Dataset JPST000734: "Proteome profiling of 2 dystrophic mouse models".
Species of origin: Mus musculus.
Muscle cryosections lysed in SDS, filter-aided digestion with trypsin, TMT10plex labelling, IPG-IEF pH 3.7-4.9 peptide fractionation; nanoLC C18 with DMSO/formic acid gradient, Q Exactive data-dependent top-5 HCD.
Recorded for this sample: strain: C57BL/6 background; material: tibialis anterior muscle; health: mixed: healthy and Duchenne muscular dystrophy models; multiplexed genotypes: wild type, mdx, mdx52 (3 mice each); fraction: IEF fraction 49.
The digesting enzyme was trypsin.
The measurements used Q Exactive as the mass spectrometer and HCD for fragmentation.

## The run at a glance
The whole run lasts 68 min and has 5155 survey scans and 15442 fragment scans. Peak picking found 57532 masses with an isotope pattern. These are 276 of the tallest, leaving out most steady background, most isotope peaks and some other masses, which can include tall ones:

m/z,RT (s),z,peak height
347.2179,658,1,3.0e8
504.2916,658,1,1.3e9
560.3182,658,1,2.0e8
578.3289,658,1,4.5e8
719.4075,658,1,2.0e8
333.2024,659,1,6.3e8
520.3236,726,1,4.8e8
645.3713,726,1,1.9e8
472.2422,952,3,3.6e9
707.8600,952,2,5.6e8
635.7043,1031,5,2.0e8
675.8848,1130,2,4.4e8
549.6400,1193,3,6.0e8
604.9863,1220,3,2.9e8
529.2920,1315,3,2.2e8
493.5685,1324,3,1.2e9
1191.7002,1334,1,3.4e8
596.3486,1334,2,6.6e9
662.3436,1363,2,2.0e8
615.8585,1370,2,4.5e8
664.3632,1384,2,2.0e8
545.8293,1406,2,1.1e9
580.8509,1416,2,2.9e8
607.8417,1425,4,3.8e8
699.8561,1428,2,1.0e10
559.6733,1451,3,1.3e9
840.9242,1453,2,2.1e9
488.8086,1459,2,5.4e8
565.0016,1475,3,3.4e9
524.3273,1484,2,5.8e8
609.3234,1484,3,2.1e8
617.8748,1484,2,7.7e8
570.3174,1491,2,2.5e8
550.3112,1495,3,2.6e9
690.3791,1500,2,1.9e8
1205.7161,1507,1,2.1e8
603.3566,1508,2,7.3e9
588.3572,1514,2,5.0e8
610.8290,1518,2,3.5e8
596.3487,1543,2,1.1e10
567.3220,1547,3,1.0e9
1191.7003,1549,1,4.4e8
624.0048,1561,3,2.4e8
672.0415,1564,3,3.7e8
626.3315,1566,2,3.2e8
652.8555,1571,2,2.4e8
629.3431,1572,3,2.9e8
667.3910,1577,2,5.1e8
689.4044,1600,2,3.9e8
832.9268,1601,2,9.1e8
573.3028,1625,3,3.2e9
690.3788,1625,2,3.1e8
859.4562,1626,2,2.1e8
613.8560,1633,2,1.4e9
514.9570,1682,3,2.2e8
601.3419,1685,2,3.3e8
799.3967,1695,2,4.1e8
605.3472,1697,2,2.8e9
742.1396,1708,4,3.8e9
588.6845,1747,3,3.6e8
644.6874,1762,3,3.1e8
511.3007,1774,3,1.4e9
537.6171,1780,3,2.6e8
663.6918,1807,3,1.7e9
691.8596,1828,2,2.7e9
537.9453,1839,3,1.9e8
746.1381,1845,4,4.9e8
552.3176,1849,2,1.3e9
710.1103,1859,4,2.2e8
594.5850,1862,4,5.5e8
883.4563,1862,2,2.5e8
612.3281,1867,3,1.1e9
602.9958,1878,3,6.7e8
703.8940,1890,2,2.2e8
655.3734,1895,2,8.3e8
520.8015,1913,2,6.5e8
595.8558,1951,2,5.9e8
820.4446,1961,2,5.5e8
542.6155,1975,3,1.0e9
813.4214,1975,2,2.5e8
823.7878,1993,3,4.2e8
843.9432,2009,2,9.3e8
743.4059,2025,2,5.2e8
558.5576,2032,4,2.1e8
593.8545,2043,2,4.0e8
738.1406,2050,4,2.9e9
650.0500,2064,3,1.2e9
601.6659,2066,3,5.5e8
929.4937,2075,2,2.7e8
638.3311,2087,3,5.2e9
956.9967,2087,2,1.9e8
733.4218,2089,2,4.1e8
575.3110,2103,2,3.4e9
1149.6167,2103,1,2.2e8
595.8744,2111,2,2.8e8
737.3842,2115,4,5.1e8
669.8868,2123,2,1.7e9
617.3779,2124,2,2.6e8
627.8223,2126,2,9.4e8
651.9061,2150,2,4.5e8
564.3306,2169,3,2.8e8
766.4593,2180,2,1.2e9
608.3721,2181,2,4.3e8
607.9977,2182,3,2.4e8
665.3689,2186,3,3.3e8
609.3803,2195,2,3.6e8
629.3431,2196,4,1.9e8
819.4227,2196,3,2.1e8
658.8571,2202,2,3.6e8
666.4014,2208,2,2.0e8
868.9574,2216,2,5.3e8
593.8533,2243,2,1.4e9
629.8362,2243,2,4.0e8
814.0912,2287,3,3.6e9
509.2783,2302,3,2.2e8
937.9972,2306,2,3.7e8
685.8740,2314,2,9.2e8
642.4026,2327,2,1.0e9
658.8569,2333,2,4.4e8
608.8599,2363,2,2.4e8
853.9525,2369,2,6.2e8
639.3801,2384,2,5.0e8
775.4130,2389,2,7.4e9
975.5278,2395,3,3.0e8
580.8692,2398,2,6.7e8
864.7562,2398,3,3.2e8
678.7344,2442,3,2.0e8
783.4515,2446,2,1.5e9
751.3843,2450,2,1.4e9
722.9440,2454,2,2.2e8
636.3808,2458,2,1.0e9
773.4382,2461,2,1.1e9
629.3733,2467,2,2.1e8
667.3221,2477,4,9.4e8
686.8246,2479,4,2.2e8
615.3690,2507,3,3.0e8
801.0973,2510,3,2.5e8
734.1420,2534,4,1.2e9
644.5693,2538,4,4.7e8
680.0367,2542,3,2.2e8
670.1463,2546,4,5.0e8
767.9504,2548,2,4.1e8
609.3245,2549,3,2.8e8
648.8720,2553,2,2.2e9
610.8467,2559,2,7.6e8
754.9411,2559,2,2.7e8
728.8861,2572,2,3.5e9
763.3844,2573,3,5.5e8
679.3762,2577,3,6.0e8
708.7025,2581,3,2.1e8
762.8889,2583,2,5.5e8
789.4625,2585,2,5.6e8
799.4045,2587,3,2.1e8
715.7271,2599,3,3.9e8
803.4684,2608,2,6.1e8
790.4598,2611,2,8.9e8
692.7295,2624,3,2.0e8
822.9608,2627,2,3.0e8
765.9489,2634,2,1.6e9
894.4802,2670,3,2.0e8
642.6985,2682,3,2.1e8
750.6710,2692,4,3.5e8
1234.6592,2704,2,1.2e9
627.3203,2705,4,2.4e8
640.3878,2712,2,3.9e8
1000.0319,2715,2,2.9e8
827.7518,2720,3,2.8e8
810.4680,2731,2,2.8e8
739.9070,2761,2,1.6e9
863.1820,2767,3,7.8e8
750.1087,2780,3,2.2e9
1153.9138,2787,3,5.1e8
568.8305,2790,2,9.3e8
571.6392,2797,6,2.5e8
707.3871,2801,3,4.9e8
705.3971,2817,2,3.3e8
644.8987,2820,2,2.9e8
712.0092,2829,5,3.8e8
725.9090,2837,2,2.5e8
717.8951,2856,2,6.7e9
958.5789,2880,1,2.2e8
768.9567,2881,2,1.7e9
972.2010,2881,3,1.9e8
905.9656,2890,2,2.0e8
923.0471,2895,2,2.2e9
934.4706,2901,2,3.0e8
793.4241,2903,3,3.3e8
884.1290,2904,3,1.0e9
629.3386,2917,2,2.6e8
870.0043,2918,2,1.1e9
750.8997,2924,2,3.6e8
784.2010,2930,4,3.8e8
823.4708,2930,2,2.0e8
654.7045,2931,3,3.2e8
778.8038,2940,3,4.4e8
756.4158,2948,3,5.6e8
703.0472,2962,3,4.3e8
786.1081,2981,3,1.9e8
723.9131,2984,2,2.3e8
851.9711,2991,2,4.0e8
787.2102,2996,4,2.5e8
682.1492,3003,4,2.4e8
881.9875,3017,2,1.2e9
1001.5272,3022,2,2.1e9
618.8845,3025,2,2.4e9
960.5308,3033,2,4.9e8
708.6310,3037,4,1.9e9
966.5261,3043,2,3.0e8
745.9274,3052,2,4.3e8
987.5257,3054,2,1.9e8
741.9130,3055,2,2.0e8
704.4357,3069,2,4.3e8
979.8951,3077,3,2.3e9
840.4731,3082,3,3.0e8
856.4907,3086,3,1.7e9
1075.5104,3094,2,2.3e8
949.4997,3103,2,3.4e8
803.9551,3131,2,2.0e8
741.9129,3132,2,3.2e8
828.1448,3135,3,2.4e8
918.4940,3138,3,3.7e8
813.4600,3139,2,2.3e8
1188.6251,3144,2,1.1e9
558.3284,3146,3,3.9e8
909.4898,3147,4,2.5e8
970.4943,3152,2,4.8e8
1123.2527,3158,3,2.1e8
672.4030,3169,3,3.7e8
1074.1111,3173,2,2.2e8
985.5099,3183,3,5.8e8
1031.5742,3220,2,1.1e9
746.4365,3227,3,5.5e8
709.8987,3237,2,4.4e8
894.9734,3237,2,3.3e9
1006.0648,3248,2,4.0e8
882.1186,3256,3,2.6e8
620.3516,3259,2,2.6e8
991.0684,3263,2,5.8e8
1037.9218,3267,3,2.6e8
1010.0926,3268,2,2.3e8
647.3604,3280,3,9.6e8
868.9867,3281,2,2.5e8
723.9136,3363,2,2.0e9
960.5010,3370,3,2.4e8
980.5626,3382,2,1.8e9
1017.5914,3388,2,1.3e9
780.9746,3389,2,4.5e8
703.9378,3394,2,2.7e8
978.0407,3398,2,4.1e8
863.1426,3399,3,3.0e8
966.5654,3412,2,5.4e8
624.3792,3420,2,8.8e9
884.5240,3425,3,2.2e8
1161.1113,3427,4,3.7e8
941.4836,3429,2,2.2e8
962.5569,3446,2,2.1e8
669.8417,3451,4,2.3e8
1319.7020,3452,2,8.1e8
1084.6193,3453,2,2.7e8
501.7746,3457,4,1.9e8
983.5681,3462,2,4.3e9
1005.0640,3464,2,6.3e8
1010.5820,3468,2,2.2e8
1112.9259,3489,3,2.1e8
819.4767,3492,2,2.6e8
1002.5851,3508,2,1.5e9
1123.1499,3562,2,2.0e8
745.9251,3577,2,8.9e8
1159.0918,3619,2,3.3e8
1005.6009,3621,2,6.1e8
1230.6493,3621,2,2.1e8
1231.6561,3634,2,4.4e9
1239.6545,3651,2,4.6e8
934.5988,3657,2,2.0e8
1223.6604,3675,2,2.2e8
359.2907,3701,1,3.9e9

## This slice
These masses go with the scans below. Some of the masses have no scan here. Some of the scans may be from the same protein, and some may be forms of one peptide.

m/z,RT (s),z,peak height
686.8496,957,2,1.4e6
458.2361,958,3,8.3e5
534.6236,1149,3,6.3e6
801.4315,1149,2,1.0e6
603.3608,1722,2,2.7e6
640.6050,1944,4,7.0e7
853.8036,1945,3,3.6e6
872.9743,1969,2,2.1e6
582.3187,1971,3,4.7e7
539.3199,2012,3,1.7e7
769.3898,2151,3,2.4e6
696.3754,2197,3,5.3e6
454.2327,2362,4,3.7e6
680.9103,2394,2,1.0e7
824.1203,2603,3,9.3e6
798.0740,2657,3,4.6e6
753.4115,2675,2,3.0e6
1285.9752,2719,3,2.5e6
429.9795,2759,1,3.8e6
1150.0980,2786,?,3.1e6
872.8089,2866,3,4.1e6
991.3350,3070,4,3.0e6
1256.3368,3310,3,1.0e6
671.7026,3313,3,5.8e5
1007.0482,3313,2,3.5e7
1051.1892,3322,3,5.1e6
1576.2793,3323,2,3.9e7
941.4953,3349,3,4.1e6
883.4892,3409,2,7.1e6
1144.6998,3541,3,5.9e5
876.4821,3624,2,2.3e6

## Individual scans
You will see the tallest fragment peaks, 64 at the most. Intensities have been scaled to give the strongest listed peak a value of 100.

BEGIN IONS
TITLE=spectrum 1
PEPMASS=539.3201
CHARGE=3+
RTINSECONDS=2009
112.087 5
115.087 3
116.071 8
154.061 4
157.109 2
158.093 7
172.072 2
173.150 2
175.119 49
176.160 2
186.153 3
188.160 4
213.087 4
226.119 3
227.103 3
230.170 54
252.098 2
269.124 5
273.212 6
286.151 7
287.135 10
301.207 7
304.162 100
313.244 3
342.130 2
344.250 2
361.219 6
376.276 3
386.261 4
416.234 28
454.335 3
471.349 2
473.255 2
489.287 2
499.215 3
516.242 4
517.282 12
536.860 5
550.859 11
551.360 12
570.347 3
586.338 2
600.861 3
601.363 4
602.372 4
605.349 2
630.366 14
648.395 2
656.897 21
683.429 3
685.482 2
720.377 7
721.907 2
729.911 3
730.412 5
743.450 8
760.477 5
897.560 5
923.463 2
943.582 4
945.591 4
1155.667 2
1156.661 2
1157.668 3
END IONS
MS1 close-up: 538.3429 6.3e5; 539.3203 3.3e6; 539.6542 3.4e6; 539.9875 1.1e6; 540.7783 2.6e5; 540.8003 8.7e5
Peak annotations: 112.087 is Imm-R-NH3, 157.109 is y1-H2O+, 158.093 is y1-NH3+, 175.119 is y1+, 213.087 is int PD, 230.170 is tag ion, 273.212 is a1+, 286.151 is y2-H2O+, 287.135 is y2-NH3+, 301.207 is b1+, 304.162 is y2+, 342.130 is int PDQ[+0.9840], 416.234 is b2+, 471.349 is int LK[+229.1629], 489.287 is a3+, 499.215 is y4-NH3+, 516.242 is y4+, 517.282 is b3+, 550.859 is b6++, 551.360 is b6++ isotope, 570.347 is int K[+229.1629]PD, 600.861 is y8++, 601.363 is y8++ isotope, 602.372 is a4+, 630.366 is b4+, 656.897 is b8++, 683.429 is int LK[+229.1629]PD, 685.482 is int TLLK[+229.1629], 743.450 is b5+
Proposed sequence: [+229.1629]-ADTLLK[+229.1629]PDQ[+0.9840]R
Probability correct: 99%

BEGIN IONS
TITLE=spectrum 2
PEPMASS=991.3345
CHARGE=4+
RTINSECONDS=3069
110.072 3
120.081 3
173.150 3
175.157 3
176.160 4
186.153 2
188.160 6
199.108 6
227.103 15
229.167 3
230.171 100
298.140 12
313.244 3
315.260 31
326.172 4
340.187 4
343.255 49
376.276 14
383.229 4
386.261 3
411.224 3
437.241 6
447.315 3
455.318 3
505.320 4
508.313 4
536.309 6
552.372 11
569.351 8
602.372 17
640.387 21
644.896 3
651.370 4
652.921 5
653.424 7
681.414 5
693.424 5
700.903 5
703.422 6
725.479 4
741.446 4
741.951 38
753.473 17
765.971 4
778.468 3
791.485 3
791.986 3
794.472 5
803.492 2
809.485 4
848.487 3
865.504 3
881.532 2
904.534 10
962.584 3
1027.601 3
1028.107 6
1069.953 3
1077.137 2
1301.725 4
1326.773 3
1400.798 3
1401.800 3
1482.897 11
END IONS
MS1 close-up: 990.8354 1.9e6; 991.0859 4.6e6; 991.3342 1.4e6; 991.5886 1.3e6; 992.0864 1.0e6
Peak annotations: 199.108 is int TP, 227.103 is int PE, 230.171 is tag ion, 298.140 is int PEA, 315.260 is a1+, 326.172 is int EVP, 340.187 is int PLE, 343.255 is b1+, 376.276 is y1+, 411.224 is int PEAI, 437.241 is int PPLE, 455.318 is int PK[+229.1629], 505.320 is y2+, 536.309 is int PPLEV, 552.372 is int PPK[+229.1629], 569.351 is b3+, 602.372 is y3+, 640.387 is b4+, 644.896 is y7++, 652.921 is b8++, 653.424 is b8++ isotope, 681.414 is int PK[+229.1629]PE, 693.424 is y8++, 703.422 is y4+, 725.479 is a5+, 741.951 is y9++, 753.473 is b5+, 765.971 is b10++, 778.468 is int PPK[+229.1629]PE, 791.485 is y10++, 791.986 is y10++ isotope, 809.485 is b11++, 865.504 is int PPK[+229.1629]PES, 881.532 is int PPK[+229.1629]EVT, 904.534 is y12++, 1027.601 is b15++, 1028.107 is b15++ isotope, 1069.953 is y23+++, 1077.137 is b16++, 1482.897 is y9+
Proposed sequence: [+229.1629]-IPEAIPPK[+229.1629]PESPPLEVPEVPPK[+229.1629]EVTPEK[+229.1629] isolated at M+2
Probability correct: 99%

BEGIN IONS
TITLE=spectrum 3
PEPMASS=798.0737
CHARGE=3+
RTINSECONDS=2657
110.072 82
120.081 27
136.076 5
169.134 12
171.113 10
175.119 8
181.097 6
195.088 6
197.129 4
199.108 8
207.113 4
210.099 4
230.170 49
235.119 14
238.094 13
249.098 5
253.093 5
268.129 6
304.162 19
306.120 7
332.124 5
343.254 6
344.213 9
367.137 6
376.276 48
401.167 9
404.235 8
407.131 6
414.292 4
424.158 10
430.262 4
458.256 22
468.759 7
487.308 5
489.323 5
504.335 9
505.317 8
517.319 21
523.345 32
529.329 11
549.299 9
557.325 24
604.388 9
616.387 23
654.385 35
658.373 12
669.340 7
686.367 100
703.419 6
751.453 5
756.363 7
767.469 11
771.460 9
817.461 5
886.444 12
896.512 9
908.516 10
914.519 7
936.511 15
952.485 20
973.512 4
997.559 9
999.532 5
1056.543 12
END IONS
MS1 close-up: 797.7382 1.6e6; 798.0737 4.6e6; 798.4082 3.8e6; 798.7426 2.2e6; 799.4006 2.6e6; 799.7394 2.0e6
Peak annotations: 110.072 is Imm-H, 120.081 is Imm-F, 171.113 is int PT-CO, 181.097 is int PT-H2O, 199.108 is int PT, 230.170 is tag ion, 235.119 is int HP, 344.213 is b1+, 376.276 is y1+, 401.167 is int PTSN[+0.9840], 430.262 is a2+, 458.256 is b2+, 468.759 is b6++, 523.345 is y2+, 529.329 is a3+, 557.325 is b3+, 654.385 is y3+, 658.373 is a4+, 669.340 is b4-NH3+, 686.367 is b4+, 767.469 is y4+, 896.512 is y5+, 908.516 is a6+, 936.511 is b6+, 1056.543 is y6+
Proposed sequence: [+229.1629]-NNVEIHPTSN[+0.9840]C[+57.0215]EIMFK[+229.1629]
Probability correct: 90%

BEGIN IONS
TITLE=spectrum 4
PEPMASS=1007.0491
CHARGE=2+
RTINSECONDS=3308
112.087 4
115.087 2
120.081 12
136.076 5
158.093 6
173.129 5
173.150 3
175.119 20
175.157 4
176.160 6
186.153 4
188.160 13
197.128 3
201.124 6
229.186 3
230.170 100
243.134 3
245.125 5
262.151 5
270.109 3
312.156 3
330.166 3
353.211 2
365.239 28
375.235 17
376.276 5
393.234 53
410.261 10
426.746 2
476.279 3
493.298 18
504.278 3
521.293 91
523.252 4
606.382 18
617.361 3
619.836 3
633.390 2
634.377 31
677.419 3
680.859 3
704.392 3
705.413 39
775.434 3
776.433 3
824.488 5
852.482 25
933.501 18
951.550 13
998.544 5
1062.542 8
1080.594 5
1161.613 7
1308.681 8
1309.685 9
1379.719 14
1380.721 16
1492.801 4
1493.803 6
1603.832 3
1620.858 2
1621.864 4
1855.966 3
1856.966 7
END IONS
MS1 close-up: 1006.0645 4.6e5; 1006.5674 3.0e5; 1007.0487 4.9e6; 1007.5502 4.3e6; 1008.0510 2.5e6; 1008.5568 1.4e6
Peak annotations: 112.087 is Imm-R-NH3, 120.081 is Imm-F, 136.076 is Imm-Y, 158.093 is y1-NH3+, 173.129 is int SL-CO, 175.119 is y1+, 201.124 is int SL, 230.170 is tag ion, 243.134 is int LE, 245.125 is y2-NH3+, 262.151 is y2+, 312.156 is int SLE-H2O, 330.166 is int SLE, 365.239 is a1+, 375.235 is y3+, 393.234 is b1+, 493.298 is a2+, 504.278 is y4+, 521.293 is b2+, 606.382 is a3+, 617.361 is y5+, 634.377 is b3+, 677.419 is a4+, 704.392 is y6+, 705.413 is b4+, 775.434 is y7+, 824.488 is a5+, 852.482 is b5+, 933.501 is y9+, 951.550 is b6+, 1062.542 is y10+, 1080.594 is b7+, 1161.613 is y11+, 1308.681 is y12+, 1309.685 is y12+ isotope, 1379.719 is y13+, 1380.721 is y13+ isotope, 1492.801 is y14+, 1493.803 is y14+ isotope, 1603.832 is y15-NH3+, 1620.858 is y15+, 1621.864 is y15+ isotope
Proposed sequence: [+229.1629]-YQIAFVEGTASLEISR
Probability correct: 99%

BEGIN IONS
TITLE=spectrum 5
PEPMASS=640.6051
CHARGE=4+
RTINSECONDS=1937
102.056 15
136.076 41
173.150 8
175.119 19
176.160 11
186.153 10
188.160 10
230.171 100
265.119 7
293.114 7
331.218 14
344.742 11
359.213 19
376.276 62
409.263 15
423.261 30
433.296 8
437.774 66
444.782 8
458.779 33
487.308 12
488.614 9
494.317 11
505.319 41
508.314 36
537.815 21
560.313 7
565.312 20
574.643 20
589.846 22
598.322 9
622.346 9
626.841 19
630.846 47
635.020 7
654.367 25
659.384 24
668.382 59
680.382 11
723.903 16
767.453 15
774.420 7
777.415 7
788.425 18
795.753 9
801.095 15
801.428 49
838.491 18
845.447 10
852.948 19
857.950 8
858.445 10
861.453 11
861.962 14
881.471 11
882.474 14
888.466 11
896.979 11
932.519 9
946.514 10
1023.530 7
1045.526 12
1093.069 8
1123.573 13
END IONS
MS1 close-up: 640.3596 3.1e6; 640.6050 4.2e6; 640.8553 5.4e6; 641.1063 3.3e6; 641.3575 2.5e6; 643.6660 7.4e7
Peak annotations: 102.056 is Imm-E, 136.076 is Imm-Y, 230.171 is tag ion, 265.119 is int YE-CO, 293.114 is int YE, 331.218 is a1+, 359.213 is b1+, 376.276 is y1+, 423.261 is b3++, 458.779 is b4++, 487.308 is y2-H2O+, 488.614 is b8+++, 505.319 is y2+, 508.314 is b5++, 574.643 is b10+++, 589.846 is b6++, 598.322 is b11+++, 626.841 is y8++, 654.367 is b7++, 668.382 is y3+, 723.903 is b8-NH3++, 767.453 is y4+, 788.425 is b9-NH3++, 838.491 is y5+, 852.948 is b10-NH3++, 857.950 is y12++, 858.445 is y12++ isotope, 861.453 is b10++, 861.962 is b10++ isotope, 888.466 is b11-NH3++, 896.979 is b11++, 946.514 is b12++
Proposed sequence: [+229.1629]-EK[+229.1629]EAVYEREEAVYEK[+229.1629]
Probability correct: 99%

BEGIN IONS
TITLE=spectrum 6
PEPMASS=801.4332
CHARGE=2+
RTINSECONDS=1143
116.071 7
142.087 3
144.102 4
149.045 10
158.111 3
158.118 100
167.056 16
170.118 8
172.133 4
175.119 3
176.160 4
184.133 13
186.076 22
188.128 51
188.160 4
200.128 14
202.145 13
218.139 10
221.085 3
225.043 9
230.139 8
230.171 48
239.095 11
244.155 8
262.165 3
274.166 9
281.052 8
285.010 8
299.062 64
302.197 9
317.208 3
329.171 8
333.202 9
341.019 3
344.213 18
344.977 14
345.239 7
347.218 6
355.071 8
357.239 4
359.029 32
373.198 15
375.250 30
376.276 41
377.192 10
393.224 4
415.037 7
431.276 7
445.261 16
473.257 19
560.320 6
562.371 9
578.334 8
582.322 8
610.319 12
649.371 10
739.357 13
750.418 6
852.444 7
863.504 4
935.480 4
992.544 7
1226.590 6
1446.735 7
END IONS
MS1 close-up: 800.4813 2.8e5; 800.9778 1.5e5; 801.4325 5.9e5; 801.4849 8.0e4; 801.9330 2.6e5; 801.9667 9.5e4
Peak annotations: 230.171 is tag ion, 344.213 is b1+, 376.276 is y1+, 445.261 is a2+, 473.257 is b2+, 560.320 is y3-H2O+, 578.334 is y3+, 582.322 is a3+, 610.319 is b3+, 649.371 is y4+, 739.357 is b4+, 750.418 is y5+, 852.444 is b5+, 863.504 is y6+, 935.480 is b6-H2O+, 992.544 is y7+, 1226.590 is b9+
Proposed sequence: [+229.1629]-NEHELTASDK[+229.1629]
Probability correct: 99%

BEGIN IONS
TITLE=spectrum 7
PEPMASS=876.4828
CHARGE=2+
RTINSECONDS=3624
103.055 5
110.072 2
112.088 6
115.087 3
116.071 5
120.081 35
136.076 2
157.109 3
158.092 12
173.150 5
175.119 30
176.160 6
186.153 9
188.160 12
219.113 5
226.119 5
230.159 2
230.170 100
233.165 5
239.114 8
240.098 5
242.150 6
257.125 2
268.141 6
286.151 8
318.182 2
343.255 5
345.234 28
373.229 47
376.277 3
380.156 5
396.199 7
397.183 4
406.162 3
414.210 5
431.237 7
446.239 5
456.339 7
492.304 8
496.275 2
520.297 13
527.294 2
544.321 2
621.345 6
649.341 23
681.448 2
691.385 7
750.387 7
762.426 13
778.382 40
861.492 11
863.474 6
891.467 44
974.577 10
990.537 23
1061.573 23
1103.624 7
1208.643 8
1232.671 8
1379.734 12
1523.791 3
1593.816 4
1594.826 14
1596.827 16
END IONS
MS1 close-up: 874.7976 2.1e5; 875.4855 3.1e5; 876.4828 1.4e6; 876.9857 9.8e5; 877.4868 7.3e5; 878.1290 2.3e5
Peak annotations: 112.088 is Imm-R-NH3, 120.081 is Imm-F, 157.109 is y1-H2O+, 158.092 is y1-NH3+, 175.119 is y1+, 219.113 is int AF, 230.170 is tag ion, 242.150 is int IQ, 257.125 is int QQ, 286.151 is y2-NH3+, 318.182 is int VAF, 345.234 is a1+, 373.229 is b1+, 406.162 is int FEE, 414.210 is y3-NH3+, 431.237 is y3+, 492.304 is a2+, 520.297 is b2+, 527.294 is y4-NH3+, 544.321 is y4+, 621.345 is a3+, 649.341 is b3+, 691.385 is y5+, 750.387 is a4+, 762.426 is y6+, 778.382 is b4+, 861.492 is y7+, 863.474 is a5+, 891.467 is b5+, 974.577 is y8+, 990.537 is b6+, 1061.573 is b7+, 1103.624 is y9+, 1208.643 is b8+, 1232.671 is y10+, 1379.734 is y11+
Proposed sequence: [+229.1629]-E[+14.0157]FEELVAFIQQR
Probability correct: 90%

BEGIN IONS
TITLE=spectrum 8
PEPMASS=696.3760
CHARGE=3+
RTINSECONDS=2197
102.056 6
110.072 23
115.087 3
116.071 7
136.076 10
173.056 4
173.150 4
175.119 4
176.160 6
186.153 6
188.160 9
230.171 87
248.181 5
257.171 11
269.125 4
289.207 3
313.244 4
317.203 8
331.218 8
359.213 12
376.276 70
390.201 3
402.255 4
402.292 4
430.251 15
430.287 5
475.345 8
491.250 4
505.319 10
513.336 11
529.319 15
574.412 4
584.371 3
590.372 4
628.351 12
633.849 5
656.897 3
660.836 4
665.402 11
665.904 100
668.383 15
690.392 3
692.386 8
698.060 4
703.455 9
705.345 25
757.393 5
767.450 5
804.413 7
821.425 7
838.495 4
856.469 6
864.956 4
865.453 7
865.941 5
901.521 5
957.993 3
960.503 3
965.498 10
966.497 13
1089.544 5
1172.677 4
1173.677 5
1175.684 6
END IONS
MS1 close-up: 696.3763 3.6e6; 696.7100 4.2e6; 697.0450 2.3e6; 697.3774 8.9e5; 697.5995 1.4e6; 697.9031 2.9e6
Compared with scan 5, the neutral mass is about 472.29 Da lighter. Recurring here: that scan's b1+, y1+, y2+, y3+, y4+ and y5+. Shifted by that mass, divided by the ion's charge: that scan's b11++ to 660.836 (b9++ here).
Peak annotations: 102.056 is Imm-E, 136.076 is Imm-Y, 230.171 is tag ion, 331.218 is a1+, 359.213 is b1+, 376.276 is y1+, 402.255 is a2+, 430.251 is b2+, 505.319 is y2+, 529.319 is b3+, 633.849 is y8++, 660.836 is b9++, 668.383 is y3+, 692.386 is b4+, 767.450 is y4+, 821.425 is b5+, 838.495 is y5+, 864.956 is y12++, 865.453 is y12++ isotope, 960.503 is b6-NH3+, 1089.544 is b7-NH3+
Proposed sequence: [+229.1629]-EAVYEREE[+14.0157]AVYEK[+229.1629]
Probability correct: 65%
Not ruled out: [+229.1629]-EAVYERE[+14.0157]EAVYEK[+229.1629] (25%)

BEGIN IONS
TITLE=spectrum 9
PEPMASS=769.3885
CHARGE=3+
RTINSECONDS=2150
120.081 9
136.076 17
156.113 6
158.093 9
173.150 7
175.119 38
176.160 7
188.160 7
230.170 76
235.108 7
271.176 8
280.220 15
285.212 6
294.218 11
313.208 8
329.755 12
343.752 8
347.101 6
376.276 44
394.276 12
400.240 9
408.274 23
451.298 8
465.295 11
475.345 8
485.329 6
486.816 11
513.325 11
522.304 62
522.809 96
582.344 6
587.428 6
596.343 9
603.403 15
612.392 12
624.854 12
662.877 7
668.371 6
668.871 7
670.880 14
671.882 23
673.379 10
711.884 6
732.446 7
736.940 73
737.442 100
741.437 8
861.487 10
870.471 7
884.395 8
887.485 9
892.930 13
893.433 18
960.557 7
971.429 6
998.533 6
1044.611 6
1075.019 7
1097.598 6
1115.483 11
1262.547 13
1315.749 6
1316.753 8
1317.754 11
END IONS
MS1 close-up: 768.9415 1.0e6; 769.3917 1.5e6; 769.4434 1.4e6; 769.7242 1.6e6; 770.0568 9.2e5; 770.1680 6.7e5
Peak annotations: 120.081 is Imm-F, 136.076 is Imm-Y, 158.093 is y1-NH3+, 175.119 is y1+, 230.170 is tag ion, 271.176 is y2-NH3+, 294.218 is b1++, 343.752 is b2++, 347.101 is int C[+57.0215]DA, 408.274 is b3++, 465.295 is b4++, 522.304 is y4+, 522.809 is b5++, 587.428 is b1+, 596.343 is b6++, 624.854 is b7++, 668.371 is b8++, 668.871 is b8++ isotope, 711.884 is b9++, 884.395 is y7+, 892.930 is b12++, 893.433 is b12++ isotope, 971.429 is y8+, 1044.611 is b5+, 1115.483 is y10+, 1262.547 is y11+
Proposed sequence: [+229.1629]-K[+229.1629]VENDFGSSSC[+57.0215]DAYLR
Probability correct: 99%

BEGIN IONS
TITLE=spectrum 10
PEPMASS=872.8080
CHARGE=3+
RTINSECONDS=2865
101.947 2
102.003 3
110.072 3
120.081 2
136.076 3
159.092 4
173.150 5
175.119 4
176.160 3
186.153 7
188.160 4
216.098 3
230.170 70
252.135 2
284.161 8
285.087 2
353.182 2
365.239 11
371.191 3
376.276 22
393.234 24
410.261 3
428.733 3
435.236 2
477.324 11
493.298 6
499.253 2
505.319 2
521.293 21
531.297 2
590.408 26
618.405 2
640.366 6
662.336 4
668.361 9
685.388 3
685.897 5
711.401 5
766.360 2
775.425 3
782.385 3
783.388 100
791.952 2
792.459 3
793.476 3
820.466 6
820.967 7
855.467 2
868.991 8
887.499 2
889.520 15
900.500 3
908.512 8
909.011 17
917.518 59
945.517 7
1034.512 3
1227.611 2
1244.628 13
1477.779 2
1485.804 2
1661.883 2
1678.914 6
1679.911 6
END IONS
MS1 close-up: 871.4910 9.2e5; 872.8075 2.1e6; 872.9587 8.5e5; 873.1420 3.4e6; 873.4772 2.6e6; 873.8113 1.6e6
Peak annotations: 120.081 is Imm-F, 136.076 is Imm-Y, 230.170 is tag ion, 252.135 is int PPG, 353.182 is int GPPT, 365.239 is a1+, 376.276 is y1+, 393.234 is b1+, 477.324 is y2+, 493.298 is a2+, 521.293 is b2+, 590.408 is y3+, 640.366 is a3+, 668.361 is b3+, 685.897 is y10-H2O++, 766.360 is b4-NH3+, 783.388 is b4+, 791.952 is y12++, 792.459 is y12++ isotope, 820.466 is y13++, 820.967 is y13++ isotope, 868.991 is y14++, 889.520 is y6+, 908.512 is y15-H2O++, 909.011 is y15-NH3++, 917.518 is y15++, 1034.512 is b7+
Proposed sequence: [+229.1629]-YQFDPPGPPTRLEPSDITK[+229.1629]
Probability correct: 99%

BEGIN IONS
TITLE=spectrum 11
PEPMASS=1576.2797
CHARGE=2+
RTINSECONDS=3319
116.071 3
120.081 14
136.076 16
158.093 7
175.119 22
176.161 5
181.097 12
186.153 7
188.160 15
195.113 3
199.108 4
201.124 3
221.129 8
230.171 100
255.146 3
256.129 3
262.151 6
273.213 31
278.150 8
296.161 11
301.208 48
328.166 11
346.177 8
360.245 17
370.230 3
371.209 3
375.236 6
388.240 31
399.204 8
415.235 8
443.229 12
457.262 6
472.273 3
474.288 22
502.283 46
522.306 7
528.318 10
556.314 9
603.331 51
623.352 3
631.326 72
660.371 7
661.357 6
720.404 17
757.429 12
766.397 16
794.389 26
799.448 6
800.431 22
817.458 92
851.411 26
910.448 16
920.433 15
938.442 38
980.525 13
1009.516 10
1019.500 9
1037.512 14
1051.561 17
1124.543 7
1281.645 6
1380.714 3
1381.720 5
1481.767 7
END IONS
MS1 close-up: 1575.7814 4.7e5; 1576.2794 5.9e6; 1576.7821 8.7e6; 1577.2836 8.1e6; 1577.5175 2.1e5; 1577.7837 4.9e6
Peak annotations: 120.081 is Imm-F, 136.076 is Imm-Y, 158.093 is y1-NH3+, 175.119 is y1+, 181.097 is int PT-H2O, 195.113 is int PP, 199.108 is int PT, 201.124 is int TV, 230.171 is tag ion, 262.151 is y2+, 273.213 is a1+, 278.150 is int PPT-H2O, 296.161 is int PPT, 301.208 is b1+, 328.166 is int PTF-H2O, 346.177 is int PTF, 360.245 is a2+, 370.230 is b2-H2O+, 375.236 is y3+, 388.240 is b2+, 443.229 is int PPTF, 474.288 is a3+, 502.283 is b3+, 522.306 is y4+, 556.314 is int PPTFL, 603.331 is a4+, 623.352 is y5+, 631.326 is b4+, 720.404 is y6+, 766.397 is a5+, 794.389 is b5+, 799.448 is y7-H2O+, 800.431 is y7-NH3+, 817.458 is y7+, 851.411 is b6+, 910.448 is a7+, 920.433 is b7-H2O+, 938.442 is b7+, 980.525 is y8+, 1009.516 is a8+, 1019.500 is b8-H2O+, 1037.512 is b8+, 1051.561 is y9+, 1124.543 is b9+, 1281.645 is y11+, 1380.714 is y12+, 1381.720 is y12+ isotope, 1481.767 is y13+
Proposed sequence: [+229.1629]-ASNEYGSVSC[+57.0215]TATLTVTEAYPPTFLSR
Probability correct: 99%

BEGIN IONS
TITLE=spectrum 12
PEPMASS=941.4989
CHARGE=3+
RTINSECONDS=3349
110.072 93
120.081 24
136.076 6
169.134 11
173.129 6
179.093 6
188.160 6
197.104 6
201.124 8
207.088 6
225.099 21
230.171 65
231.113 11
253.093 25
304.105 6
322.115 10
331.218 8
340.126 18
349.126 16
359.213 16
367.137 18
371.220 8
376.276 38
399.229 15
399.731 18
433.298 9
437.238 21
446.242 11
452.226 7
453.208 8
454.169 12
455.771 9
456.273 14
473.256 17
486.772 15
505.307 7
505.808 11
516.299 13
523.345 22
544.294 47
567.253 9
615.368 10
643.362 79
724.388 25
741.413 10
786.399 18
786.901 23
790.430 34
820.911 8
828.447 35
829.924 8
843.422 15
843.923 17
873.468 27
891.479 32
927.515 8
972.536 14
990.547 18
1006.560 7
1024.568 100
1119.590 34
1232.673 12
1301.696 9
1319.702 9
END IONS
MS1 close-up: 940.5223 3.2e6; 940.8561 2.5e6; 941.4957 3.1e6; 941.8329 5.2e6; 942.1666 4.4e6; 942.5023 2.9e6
Peak annotations: 110.072 is Imm-H, 120.081 is Imm-F, 173.129 is int TV-CO, 197.104 is int SH-CO, 201.124 is int TV, 207.088 is int SH-H2O, 225.099 is int SH, 230.171 is tag ion, 253.093 is int HD, 322.115 is int SHD-H2O, 331.218 is a1+, 340.126 is int SHD, 359.213 is b1+, 367.137 is int HDN, 376.276 is y1+, 453.208 is int LSHD, 454.169 is int SHDN, 473.256 is b2+, 516.299 is a3+, 523.345 is y2+, 544.294 is b3+, 615.368 is a4+, 643.362 is b4+, 724.388 is y3-NH3+, 741.413 is y3+, 786.399 is b12++, 786.901 is y11-H2O++, 790.430 is b5+, 828.447 is y4+, 843.422 is b13++, 843.923 is b13++ isotope, 873.468 is b6-H2O+, 891.479 is b6+, 927.515 is y5+, 972.536 is b7-H2O+, 990.547 is b7+, 1006.560 is y6-H2O+, 1024.568 is y6+, 1119.590 is b8+, 1232.673 is b9+, 1301.696 is b10-H2O+, 1319.702 is b10+
Proposed sequence: [+229.1629]-ENAVFTVELSHDNIPVSW[+31.9898]FK[+229.1629]
Probability correct: 90%

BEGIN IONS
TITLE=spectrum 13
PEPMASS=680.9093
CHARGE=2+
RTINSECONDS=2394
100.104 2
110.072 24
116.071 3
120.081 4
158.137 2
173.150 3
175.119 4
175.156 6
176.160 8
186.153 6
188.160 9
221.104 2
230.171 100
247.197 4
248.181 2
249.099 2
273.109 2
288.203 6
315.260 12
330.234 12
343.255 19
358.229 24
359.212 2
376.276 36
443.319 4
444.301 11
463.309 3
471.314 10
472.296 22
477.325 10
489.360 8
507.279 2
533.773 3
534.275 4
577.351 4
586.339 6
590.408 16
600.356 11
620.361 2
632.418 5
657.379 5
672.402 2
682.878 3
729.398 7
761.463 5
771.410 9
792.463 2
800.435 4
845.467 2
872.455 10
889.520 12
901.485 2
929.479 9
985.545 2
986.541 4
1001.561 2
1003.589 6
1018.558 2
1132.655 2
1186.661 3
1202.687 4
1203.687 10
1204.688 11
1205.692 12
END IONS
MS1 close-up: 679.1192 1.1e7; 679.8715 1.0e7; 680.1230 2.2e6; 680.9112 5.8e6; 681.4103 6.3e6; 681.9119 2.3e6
Compared with scan 10, the neutral mass is about 1255.60 Da lighter. The peaks in common include that scan's y1+, y2+, y3+ and y6+.
Peak annotations: 230.171 is tag ion, 315.260 is a1+, 343.255 is b1+, 376.276 is y1+, 444.301 is a2+, 472.296 is b2+, 477.325 is y2+, 590.408 is y3+, 672.402 is prec-NH3++, 771.410 is b5+, 792.463 is y5+, 889.520 is y6+, 985.545 is b7+, 1018.558 is y7+
Proposed sequence: [+229.1629]-LEPSDITK[+229.1629]
Probability correct: 98%

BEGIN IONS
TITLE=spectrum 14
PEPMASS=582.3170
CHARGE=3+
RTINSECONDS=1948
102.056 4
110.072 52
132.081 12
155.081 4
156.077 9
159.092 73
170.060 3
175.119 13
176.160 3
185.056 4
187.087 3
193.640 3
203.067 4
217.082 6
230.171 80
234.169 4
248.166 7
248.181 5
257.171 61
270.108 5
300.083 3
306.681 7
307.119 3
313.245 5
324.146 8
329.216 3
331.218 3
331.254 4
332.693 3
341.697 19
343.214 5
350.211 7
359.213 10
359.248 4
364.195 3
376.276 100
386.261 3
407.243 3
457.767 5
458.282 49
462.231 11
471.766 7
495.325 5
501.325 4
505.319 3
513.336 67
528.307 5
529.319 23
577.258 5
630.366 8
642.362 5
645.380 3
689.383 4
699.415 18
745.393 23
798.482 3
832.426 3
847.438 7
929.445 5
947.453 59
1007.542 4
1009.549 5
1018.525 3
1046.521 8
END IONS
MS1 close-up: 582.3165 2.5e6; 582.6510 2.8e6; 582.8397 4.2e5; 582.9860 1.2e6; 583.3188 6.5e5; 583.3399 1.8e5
Peak annotations: 110.072 is Imm-H, 159.092 is Imm-W, 185.056 is int DS-H2O, 203.067 is int DS, 217.082 is int TD, 230.171 is tag ion, 257.171 is y2++, 306.681 is b3-H2O++, 324.146 is int WH, 341.697 is y3-NH3++, 350.211 is y3++, 359.248 is y1-NH3+, 364.195 is b4-H2O++, 376.276 is y1+, 458.282 is b1+, 495.325 is y2-H2O+, 501.325 is a2+, 513.336 is y2+, 529.319 is b2+, 630.366 is b3+, 699.415 is y3+, 745.393 is b4+, 798.482 is y4+, 832.426 is b5+, 929.445 is b6-H2O+, 947.453 is b6+, 1018.525 is a7+, 1046.521 is b7+
Proposed sequence: [+229.1629]-K[+100.0160]ATDSDVWHK[+229.1629]
Probability correct: 90%

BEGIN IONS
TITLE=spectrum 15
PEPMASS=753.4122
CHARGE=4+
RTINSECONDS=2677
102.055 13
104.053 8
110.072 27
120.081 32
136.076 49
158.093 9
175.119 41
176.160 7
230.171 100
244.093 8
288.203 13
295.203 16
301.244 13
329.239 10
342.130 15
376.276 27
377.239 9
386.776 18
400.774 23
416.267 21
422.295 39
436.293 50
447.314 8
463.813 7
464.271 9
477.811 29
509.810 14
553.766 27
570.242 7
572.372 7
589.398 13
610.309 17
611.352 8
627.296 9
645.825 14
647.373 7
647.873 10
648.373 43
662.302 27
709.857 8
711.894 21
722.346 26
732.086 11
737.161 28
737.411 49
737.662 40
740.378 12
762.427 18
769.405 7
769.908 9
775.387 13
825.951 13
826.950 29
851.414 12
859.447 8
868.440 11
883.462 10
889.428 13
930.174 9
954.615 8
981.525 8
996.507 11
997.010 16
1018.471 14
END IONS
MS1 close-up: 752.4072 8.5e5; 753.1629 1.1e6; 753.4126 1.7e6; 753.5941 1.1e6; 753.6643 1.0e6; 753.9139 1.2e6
Peak annotations: 102.055 is Imm-E, 104.053 is Imm-M, 136.076 is Imm-Y, 158.093 is y1-NH3+, 175.119 is y1+, 230.171 is tag ion, 295.203 is y3++, 301.244 is a1+, 329.239 is b1+, 342.130 is int PED, 400.774 is b3++, 416.267 is y5++, 436.293 is b4++, 509.810 is b5++, 570.242 is int PEDID, 572.372 is y3-NH3+, 589.398 is y3+, 647.373 is y9++, 647.873 is y9++ isotope, 711.894 is y10++, 737.161 is prec-CH4SO++++, 737.411 is prec-CH4SO++++ isotope, 737.662 is prec-CH4SO++++ 2nd isotope, 769.405 is y11++, 769.908 is y11++ isotope, 775.387 is y18+++, 825.951 is y12++, 883.462 is y13++, 954.615 is b5-CH4SO+, 996.507 is y15++, 997.010 is y15++ isotope
Proposed sequence: [+229.1629]-VK[+229.1629]NAM[+15.9949]PEDIDEYAVEIEGK[+229.1629]R isolated at M+1
Probability correct: 99%

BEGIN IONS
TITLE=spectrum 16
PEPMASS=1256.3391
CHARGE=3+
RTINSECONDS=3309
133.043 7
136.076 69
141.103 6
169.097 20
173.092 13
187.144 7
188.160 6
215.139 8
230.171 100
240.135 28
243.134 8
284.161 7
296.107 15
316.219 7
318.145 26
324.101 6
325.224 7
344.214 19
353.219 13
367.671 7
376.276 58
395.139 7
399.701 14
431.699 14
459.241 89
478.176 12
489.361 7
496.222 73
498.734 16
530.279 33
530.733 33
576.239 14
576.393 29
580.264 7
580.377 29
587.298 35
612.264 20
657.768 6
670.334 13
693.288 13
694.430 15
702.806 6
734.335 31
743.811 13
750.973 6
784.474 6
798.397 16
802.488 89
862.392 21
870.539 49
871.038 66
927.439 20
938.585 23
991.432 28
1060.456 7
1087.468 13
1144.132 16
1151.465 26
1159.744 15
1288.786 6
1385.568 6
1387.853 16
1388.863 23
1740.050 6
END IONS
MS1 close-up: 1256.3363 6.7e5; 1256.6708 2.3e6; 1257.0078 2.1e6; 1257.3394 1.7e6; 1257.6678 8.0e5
Peak annotations: 133.043 is Imm-C(cam), 136.076 is Imm-Y, 141.103 is int PA-CO, 169.097 is int PA, 173.092 is int AT, 187.144 is int TL-CO, 215.139 is int TL, 230.171 is tag ion, 240.135 is int PAA, 243.134 is int LE, 296.107 is int C[+57.0215]Y-CO, 316.219 is a1+, 324.101 is int C[+57.0215]Y, 344.214 is b1+, 353.219 is y4++, 376.276 is y1+, 395.139 is int C[+57.0215]YA, 459.241 is b2+, 489.361 is y2+, 530.279 is b3+, 576.393 is y3+, 580.377 is y6++, 587.298 is b4+, 670.334 is b5-CH4SO+, 694.430 is y8++, 734.335 is b5+, 750.973 is y9++, 784.474 is y5-H2O+, 798.397 is b6-CH4SO+, 802.488 is y5+, 862.392 is b6+, 870.539 is y12++, 871.038 is y12++ isotope, 927.439 is b7-CH4SO+, 991.432 is b7+, 1087.468 is b8-CH4SO+, 1151.465 is b8+, 1159.744 is y6+, 1288.786 is y7+, 1385.568 is b10+, 1387.853 is y8+, 1388.863 is y8+ isotope, 1740.050 is y12+
Proposed sequence: [+229.1629]-NDAGM[+15.9949]QEC[+57.0215]YATLSVLEPAAIVEK[+229.1629]PESIK[+229.1629]
Probability correct: 99%

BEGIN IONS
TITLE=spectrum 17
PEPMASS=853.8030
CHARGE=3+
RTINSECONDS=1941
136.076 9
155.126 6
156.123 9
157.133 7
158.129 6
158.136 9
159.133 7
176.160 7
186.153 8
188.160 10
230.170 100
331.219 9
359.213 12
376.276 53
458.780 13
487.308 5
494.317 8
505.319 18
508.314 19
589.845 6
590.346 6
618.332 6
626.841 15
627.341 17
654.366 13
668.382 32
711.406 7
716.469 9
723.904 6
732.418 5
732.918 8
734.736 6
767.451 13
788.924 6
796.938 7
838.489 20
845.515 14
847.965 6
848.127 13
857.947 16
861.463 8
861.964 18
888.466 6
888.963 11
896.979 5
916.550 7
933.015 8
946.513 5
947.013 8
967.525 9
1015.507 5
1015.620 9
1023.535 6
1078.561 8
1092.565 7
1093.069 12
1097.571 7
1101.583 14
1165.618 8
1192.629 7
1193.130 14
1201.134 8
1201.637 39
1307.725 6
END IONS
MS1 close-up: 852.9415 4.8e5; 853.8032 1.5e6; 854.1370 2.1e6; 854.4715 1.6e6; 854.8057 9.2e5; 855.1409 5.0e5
Same neutral mass as scan 5, at another charge and at about the same time. Shared peaks include scan 5's b12++, y1+, y2+, y3+, y4+, y5+, y8++ and y12++.
Peak annotations: 136.076 is Imm-Y, 230.170 is tag ion, 331.219 is a1+, 359.213 is b1+, 376.276 is y1+, 458.780 is b4++, 487.308 is y2-H2O+, 505.319 is y2+, 508.314 is b5++, 589.845 is b6++, 590.346 is b6++ isotope, 618.332 is y8-NH3++, 626.841 is y8++, 627.341 is y8++ isotope, 654.366 is b7++, 668.382 is y3+, 716.469 is b2+, 723.904 is b8-NH3++, 732.418 is b8++, 732.918 is b8++ isotope, 767.451 is y4+, 796.938 is b9++, 838.489 is y5+, 845.515 is b3+, 848.127 is prec-NH3+++, 857.947 is y12++, 861.463 is b10++, 888.466 is b11-NH3++, 888.963 is b11-NH3++ isotope, 896.979 is b11++, 916.550 is b4+, 946.513 is b12++, 947.013 is b12++ isotope, 967.525 is y6+, 1015.620 is b5+, 1078.561 is y7-H2O+, 1092.565 is b14++, 1093.069 is b14++ isotope, 1307.725 is b7+
Proposed sequence: [+229.1629]-EK[+229.1629]EAVYEREEAVYEK[+229.1629]
Probability correct: 99%

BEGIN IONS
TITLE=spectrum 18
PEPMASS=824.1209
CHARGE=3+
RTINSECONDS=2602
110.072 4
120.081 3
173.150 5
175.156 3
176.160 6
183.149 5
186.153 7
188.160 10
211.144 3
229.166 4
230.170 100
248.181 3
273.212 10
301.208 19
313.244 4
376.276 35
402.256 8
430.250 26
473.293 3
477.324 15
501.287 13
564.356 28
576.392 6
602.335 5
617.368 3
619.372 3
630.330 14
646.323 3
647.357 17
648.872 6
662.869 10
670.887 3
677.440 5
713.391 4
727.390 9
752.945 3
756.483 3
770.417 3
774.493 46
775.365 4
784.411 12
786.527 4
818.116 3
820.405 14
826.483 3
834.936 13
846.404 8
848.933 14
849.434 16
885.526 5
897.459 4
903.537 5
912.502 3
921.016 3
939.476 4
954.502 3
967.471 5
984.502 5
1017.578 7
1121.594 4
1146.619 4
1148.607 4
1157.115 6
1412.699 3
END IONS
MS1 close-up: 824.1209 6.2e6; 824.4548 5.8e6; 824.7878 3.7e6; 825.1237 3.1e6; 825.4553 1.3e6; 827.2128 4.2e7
Peak annotations: 120.081 is Imm-F, 183.149 is int PL-CO, 211.144 is int PL, 230.170 is tag ion, 273.212 is a1+, 301.208 is b1+, 376.276 is y1+, 402.256 is a2+, 430.250 is b2+, 473.293 is a3+, 477.324 is y2+, 501.287 is b3+, 564.356 is y3+, 602.335 is a4+, 630.330 is b4+, 662.869 is b7++, 677.440 is y4+, 727.390 is b8++, 756.483 is y5-H2O+, 774.493 is y5+, 784.411 is b9++, 818.116 is prec-H2O+++, 820.405 is b5+, 848.933 is b10++, 849.434 is b10++ isotope, 885.526 is y6-H2O+, 897.459 is b11++, 903.537 is y6+, 912.502 is y11-NH3++, 921.016 is y11++, 939.476 is a6+, 967.471 is b6+, 1017.578 is y7+, 1146.619 is y8+
Proposed sequence: [+229.1629]-AEAEW[+3.9949]FK[+229.1629]ENEPLSTK[+229.1629]
Probability correct: 90%

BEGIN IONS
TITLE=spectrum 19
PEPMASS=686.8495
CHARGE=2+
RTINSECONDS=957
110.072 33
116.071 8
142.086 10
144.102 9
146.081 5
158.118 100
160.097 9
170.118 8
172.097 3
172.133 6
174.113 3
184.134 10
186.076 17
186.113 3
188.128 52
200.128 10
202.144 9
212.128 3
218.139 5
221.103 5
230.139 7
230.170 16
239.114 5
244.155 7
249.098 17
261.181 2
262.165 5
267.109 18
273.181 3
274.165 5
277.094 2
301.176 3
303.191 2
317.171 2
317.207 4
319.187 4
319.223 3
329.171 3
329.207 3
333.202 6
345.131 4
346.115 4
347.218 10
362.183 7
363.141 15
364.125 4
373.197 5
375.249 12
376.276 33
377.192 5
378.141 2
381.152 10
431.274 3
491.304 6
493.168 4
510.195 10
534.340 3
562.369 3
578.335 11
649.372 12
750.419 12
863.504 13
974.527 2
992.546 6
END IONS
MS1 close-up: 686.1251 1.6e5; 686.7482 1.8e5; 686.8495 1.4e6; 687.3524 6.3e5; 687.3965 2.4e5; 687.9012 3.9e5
Against scan 6, the neutral mass is about 229.17 Da lighter. Shared peaks include that scan's y1+, y3+, y4+, y5+, y6+ and y7+. Shifted by that mass: that scan's b3+ to 381.152, b4+ to 510.195.
Peak annotations: 110.072 is Imm-H, 230.170 is tag ion, 363.141 is b3-H2O+, 364.125 is b3-NH3+, 376.276 is y1+, 381.152 is b3+, 491.304 is y2+, 493.168 is b4-NH3+, 510.195 is b4+, 578.335 is y3+, 649.372 is y4+, 750.419 is y5+, 863.504 is y6+, 992.546 is y7+
Proposed sequence: NEHELTASDK[+229.1629]
Probability correct: 99%

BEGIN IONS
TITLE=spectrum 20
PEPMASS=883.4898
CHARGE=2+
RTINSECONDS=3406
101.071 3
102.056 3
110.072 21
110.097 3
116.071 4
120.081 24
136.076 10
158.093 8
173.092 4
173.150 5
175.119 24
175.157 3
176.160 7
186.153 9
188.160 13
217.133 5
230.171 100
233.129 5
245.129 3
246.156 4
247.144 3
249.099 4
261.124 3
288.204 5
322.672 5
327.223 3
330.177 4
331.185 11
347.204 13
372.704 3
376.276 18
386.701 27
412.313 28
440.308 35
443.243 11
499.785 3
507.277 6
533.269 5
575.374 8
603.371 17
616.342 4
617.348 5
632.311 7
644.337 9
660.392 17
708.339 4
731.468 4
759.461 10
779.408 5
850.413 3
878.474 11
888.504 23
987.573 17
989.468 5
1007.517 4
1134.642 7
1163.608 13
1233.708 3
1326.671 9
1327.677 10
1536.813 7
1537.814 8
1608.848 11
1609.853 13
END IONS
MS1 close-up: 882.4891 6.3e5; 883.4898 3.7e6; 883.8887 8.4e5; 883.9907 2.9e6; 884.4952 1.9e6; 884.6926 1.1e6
Peak annotations: 102.056 is Imm-E, 120.081 is Imm-F, 136.076 is Imm-Y, 158.093 is y1-NH3+, 173.092 is int TA, 175.119 is y1+, 230.171 is tag ion, 246.156 is y2+, 247.144 is int VF, 327.223 is b1+, 330.177 is y3-NH3+, 347.204 is y3+, 412.313 is a2+, 440.308 is b2+, 533.269 is y5+, 575.374 is a3+, 603.371 is b3+, 660.392 is b4+, 731.468 is a5+, 759.461 is b5+, 779.408 is y7+, 878.474 is y8+, 888.504 is b6+, 987.573 is b7+, 1007.517 is y9+, 1134.642 is b8+, 1163.608 is y11+, 1233.708 is b9+, 1326.671 is y12+, 1327.677 is y12+ isotope
Proposed sequence: [+229.1629]-PLYGVEVFVGETAR
Probability correct: 99%

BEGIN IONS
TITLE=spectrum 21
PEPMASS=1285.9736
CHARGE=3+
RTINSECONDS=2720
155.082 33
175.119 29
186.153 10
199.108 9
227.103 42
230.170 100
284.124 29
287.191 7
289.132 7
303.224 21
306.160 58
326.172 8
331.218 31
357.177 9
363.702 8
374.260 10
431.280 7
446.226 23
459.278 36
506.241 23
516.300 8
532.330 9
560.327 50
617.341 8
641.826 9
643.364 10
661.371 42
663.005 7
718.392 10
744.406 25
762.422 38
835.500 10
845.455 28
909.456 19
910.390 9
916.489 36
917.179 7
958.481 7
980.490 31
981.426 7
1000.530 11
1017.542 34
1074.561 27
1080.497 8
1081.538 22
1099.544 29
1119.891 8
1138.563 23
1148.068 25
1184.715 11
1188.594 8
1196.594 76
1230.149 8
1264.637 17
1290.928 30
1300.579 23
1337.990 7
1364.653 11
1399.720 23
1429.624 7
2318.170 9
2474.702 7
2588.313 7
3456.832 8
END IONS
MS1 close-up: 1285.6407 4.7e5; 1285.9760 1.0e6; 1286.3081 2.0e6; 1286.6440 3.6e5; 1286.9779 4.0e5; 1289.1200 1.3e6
Peak annotations: 155.082 is int GP, 175.119 is y1+, 199.108 is int PE-CO, 227.103 is int PE, 230.170 is tag ion, 284.124 is int GPE, 289.132 is y2-NH3+, 303.224 is a1+, 306.160 is y2+, 326.172 is int PEV, 331.218 is b1+, 431.280 is a2+, 459.278 is b2+, 506.241 is y4+, 532.330 is a3+, 560.327 is b3+, 643.364 is b4-H2O+, 661.371 is b4+, 744.406 is b5-H2O+, 762.422 is b5+, 835.500 is int PPPWK[+229.1629], 845.455 is b6-CH4SO+, 909.456 is b6+, 910.390 is y8+, 916.489 is b7-CH4SO+, 980.490 is b7+, 981.426 is y9+, 1017.542 is b8-CH4SO+, 1074.561 is b9-CH4SO+, 1080.497 is y10+, 1081.538 is b8+, 1099.544 is y17++, 1138.563 is b9+, 1148.068 is y18++, 1196.594 is y19++, 1300.579 is y12+, 1364.653 is b11+, 1399.720 is b12-CH4SO+, 1429.624 is y13+
Proposed sequence: [+229.1629]-TQTTTM[+15.9949]ATGPEVPPPWK[+229.1629]QEGYVASSTEAEMR isolated at M+1
Probability correct: 99%

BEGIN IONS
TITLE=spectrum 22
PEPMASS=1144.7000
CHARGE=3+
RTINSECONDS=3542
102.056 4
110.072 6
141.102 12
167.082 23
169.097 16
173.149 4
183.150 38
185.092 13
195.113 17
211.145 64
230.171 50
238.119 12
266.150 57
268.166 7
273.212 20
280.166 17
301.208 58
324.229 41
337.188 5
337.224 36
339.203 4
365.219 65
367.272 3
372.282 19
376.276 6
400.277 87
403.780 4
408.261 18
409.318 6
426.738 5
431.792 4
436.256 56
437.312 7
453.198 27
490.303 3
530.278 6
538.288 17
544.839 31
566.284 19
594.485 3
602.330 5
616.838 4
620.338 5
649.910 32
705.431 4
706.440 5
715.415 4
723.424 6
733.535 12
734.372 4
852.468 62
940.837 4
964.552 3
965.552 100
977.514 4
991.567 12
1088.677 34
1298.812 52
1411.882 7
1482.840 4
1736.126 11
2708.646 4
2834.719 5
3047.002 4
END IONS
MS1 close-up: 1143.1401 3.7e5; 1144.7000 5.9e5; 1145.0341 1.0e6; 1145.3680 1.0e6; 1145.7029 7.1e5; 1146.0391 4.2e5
Peak annotations: 102.056 is Imm-E, 141.102 is int PA-CO, 167.082 is int PS-H2O, 169.097 is int PA, 183.150 is int IP-CO, 185.092 is int PS, 195.113 is int PP, 211.145 is int IP, 230.171 is tag ion, 266.150 is int PPA, 268.166 is int PAV, 273.212 is a1+, 301.208 is b1+, 324.229 is int IPL, 339.203 is int PAVA, 365.219 is int PPAV, 367.272 is y2++, 372.282 is a2+, 376.276 is y1+, 400.277 is b2+, 431.792 is y3++, 436.256 is int PPAVA, 437.312 is int IPLL, 453.198 is int PPEE, 544.839 is y5++, 566.284 is int PPEEI, 649.910 is y7++, 723.424 is b5+, 733.535 is y2+, 852.468 is b6+, 965.552 is b7+, 1088.677 is y5+, 1298.812 is y7+, 1411.882 is y8+
Proposed sequence: [+229.1629]-AVPPEEIPPAVAPSIPLLLPLPEEK[+229.1629]K[+229.1629]
Probability correct: 90%

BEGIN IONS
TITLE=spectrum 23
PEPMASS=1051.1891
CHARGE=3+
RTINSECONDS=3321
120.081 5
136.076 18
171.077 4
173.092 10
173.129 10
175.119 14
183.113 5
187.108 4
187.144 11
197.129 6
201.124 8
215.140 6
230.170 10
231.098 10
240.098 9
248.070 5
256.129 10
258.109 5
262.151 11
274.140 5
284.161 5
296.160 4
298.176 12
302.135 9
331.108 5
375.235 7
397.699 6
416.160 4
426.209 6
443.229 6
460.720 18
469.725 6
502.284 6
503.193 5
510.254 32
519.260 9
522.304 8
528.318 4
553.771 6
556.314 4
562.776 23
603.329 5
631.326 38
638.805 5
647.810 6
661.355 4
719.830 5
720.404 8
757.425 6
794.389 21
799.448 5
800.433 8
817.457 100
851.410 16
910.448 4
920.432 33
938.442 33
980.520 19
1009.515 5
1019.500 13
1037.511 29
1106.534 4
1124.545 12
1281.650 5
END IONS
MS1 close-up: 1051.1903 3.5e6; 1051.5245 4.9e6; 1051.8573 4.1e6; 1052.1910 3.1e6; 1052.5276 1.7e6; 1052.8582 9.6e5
Same neutral mass as scan 11, in a different charge state and at about the same time. The peaks in common include scan 11's y1+, y2+, y3+, y4+, y6+, y7+, y8+ and y11+.
Peak annotations: 120.081 is Imm-F, 136.076 is Imm-Y, 173.092 is int TA, 173.129 is int TV-CO, 175.119 is y1+, 183.113 is int TV-H2O, 187.108 is int SV, 187.144 is int TL-CO, 197.129 is int TL-H2O, 201.124 is int TV, 215.140 is int TL, 230.170 is tag ion, 231.098 is int TE, 248.070 is int SC[+57.0215], 256.129 is int SVS-H2O, 262.151 is y2+, 274.140 is int SVS, 296.160 is int PPT, 302.135 is int TEA, 375.235 is y3+, 443.229 is int PPTF, 502.284 is b3+, 522.304 is y4+, 556.314 is int PPTFL, 603.329 is a4+, 631.326 is b4+, 720.404 is y6+, 794.389 is b5+, 799.448 is y7-H2O+, 800.433 is y7-NH3+, 817.457 is y7+, 851.410 is b6+, 910.448 is a7+, 920.432 is b7-H2O+, 938.442 is b7+, 980.520 is y8+, 1009.515 is a8+, 1019.500 is b8-H2O+, 1037.511 is b8+, 1106.534 is b9-H2O+, 1124.545 is b9+, 1281.650 is y11+
Proposed sequence: [+229.1629]-ASNEYGSVSC[+57.0215]TATLTVTEAYPPTFLSR
Probability correct: 99%

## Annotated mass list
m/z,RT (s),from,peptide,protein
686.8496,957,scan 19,NEHELTASDK[+229.1629],Ttn
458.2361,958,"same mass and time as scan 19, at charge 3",NEHELTASDK[+229.1629],Ttn
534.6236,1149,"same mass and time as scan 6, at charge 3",[+229.1629]-NEHELTASDK[+229.1629],Ttn
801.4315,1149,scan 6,[+229.1629]-NEHELTASDK[+229.1629],Ttn
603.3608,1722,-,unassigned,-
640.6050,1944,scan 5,[+229.1629]-EK[+229.1629]EAVYEREEAVYEK[+229.1629],Ttn
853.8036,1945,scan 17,[+229.1629]-EK[+229.1629]EAVYEREEAVYEK[+229.1629],Ttn
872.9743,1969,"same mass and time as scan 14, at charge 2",[+229.1629]-K[+100.0160]ATDSDVWHK[+229.1629],Ttn
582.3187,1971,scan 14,[+229.1629]-K[+100.0160]ATDSDVWHK[+229.1629],Ttn
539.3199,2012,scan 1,[+229.1629]-ADTLLK[+229.1629]PDQ[+0.9840]R,Ttn
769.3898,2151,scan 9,[+229.1629]-K[+229.1629]VENDFGSSSC[+57.0215]DAYLR,Ttn
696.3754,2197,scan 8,[+229.1629]-EAVYEREE[+14.0157]AVYEK[+229.1629] (site uncertain),Ttn
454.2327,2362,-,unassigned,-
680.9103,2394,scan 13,[+229.1629]-LEPSDITK[+229.1629],Ttn
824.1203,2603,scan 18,[+229.1629]-AEAEW[+3.9949]FK[+229.1629]ENEPLSTK[+229.1629],Ttn
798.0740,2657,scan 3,[+229.1629]-NNVEIHPTSN[+0.9840]C[+57.0215]EIMFK[+229.1629],Ttn
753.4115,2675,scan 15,[+229.1629]-VK[+229.1629]NAM[+15.9949]PEDIDEYAVEIEGK[+229.1629]R isolated at M+1,Ttn
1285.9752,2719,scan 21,[+229.1629]-TQTTTM[+15.9949]ATGPEVPPPWK[+229.1629]QEGYVASSTEAEMR isolated at M+1,Ttn
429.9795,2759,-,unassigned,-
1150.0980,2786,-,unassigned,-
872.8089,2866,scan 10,[+229.1629]-YQFDPPGPPTRLEPSDITK[+229.1629],Ttn
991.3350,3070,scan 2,[+229.1629]-IPEAIPPK[+229.1629]PESPPLEVPEVPPK[+229.1629]EVTPEK[+229.1629] isolated at M+2,Ttn
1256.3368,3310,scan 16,[+229.1629]-NDAGM[+15.9949]QEC[+57.0215]YATLSVLEPAAIVEK[+229.1629]PESIK[+229.1629],Ttn
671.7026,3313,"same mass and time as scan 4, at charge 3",[+229.1629]-YQIAFVEGTASLEISR,Ttn
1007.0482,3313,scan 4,[+229.1629]-YQIAFVEGTASLEISR,Ttn
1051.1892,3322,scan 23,[+229.1629]-ASNEYGSVSC[+57.0215]TATLTVTEAYPPTFLSR,Ttn
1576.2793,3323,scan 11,[+229.1629]-ASNEYGSVSC[+57.0215]TATLTVTEAYPPTFLSR,Ttn
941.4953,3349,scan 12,[+229.1629]-ENAVFTVELSHDNIPVSW[+31.9898]FK[+229.1629],Ttn
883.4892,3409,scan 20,[+229.1629]-PLYGVEVFVGETAR,Ttn
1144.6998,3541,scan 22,[+229.1629]-AVPPEEIPPAVAPSIPLLLPLPEEK[+229.1629]K[+229.1629],Ttn
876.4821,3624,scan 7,[+229.1629]-E[+14.0157]FEELVAFIQQR,Ttn

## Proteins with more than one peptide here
- Scans 1, 2, 3, 4, 5, 6, 7, 8, 9, 10, 11, 12, 13, 14, 15, 16, 17, 18, 19, 20, 21, 22 and 23: 20 peptides of Titin (Ttn, A2ASS6). These scans cover residues 329-359, 4418-4444, 5047-5062, 6102-6117, 6348-6357, 8457-8484, 9174-9189, 9526-9537, 9839-9864, 9939-9953, 11856-11883, 13155-13174, 13545-13558, 13733-13752, 14818-14832, 15516-15525, 15612-15621 and 15667-15685 of its 35213 residues.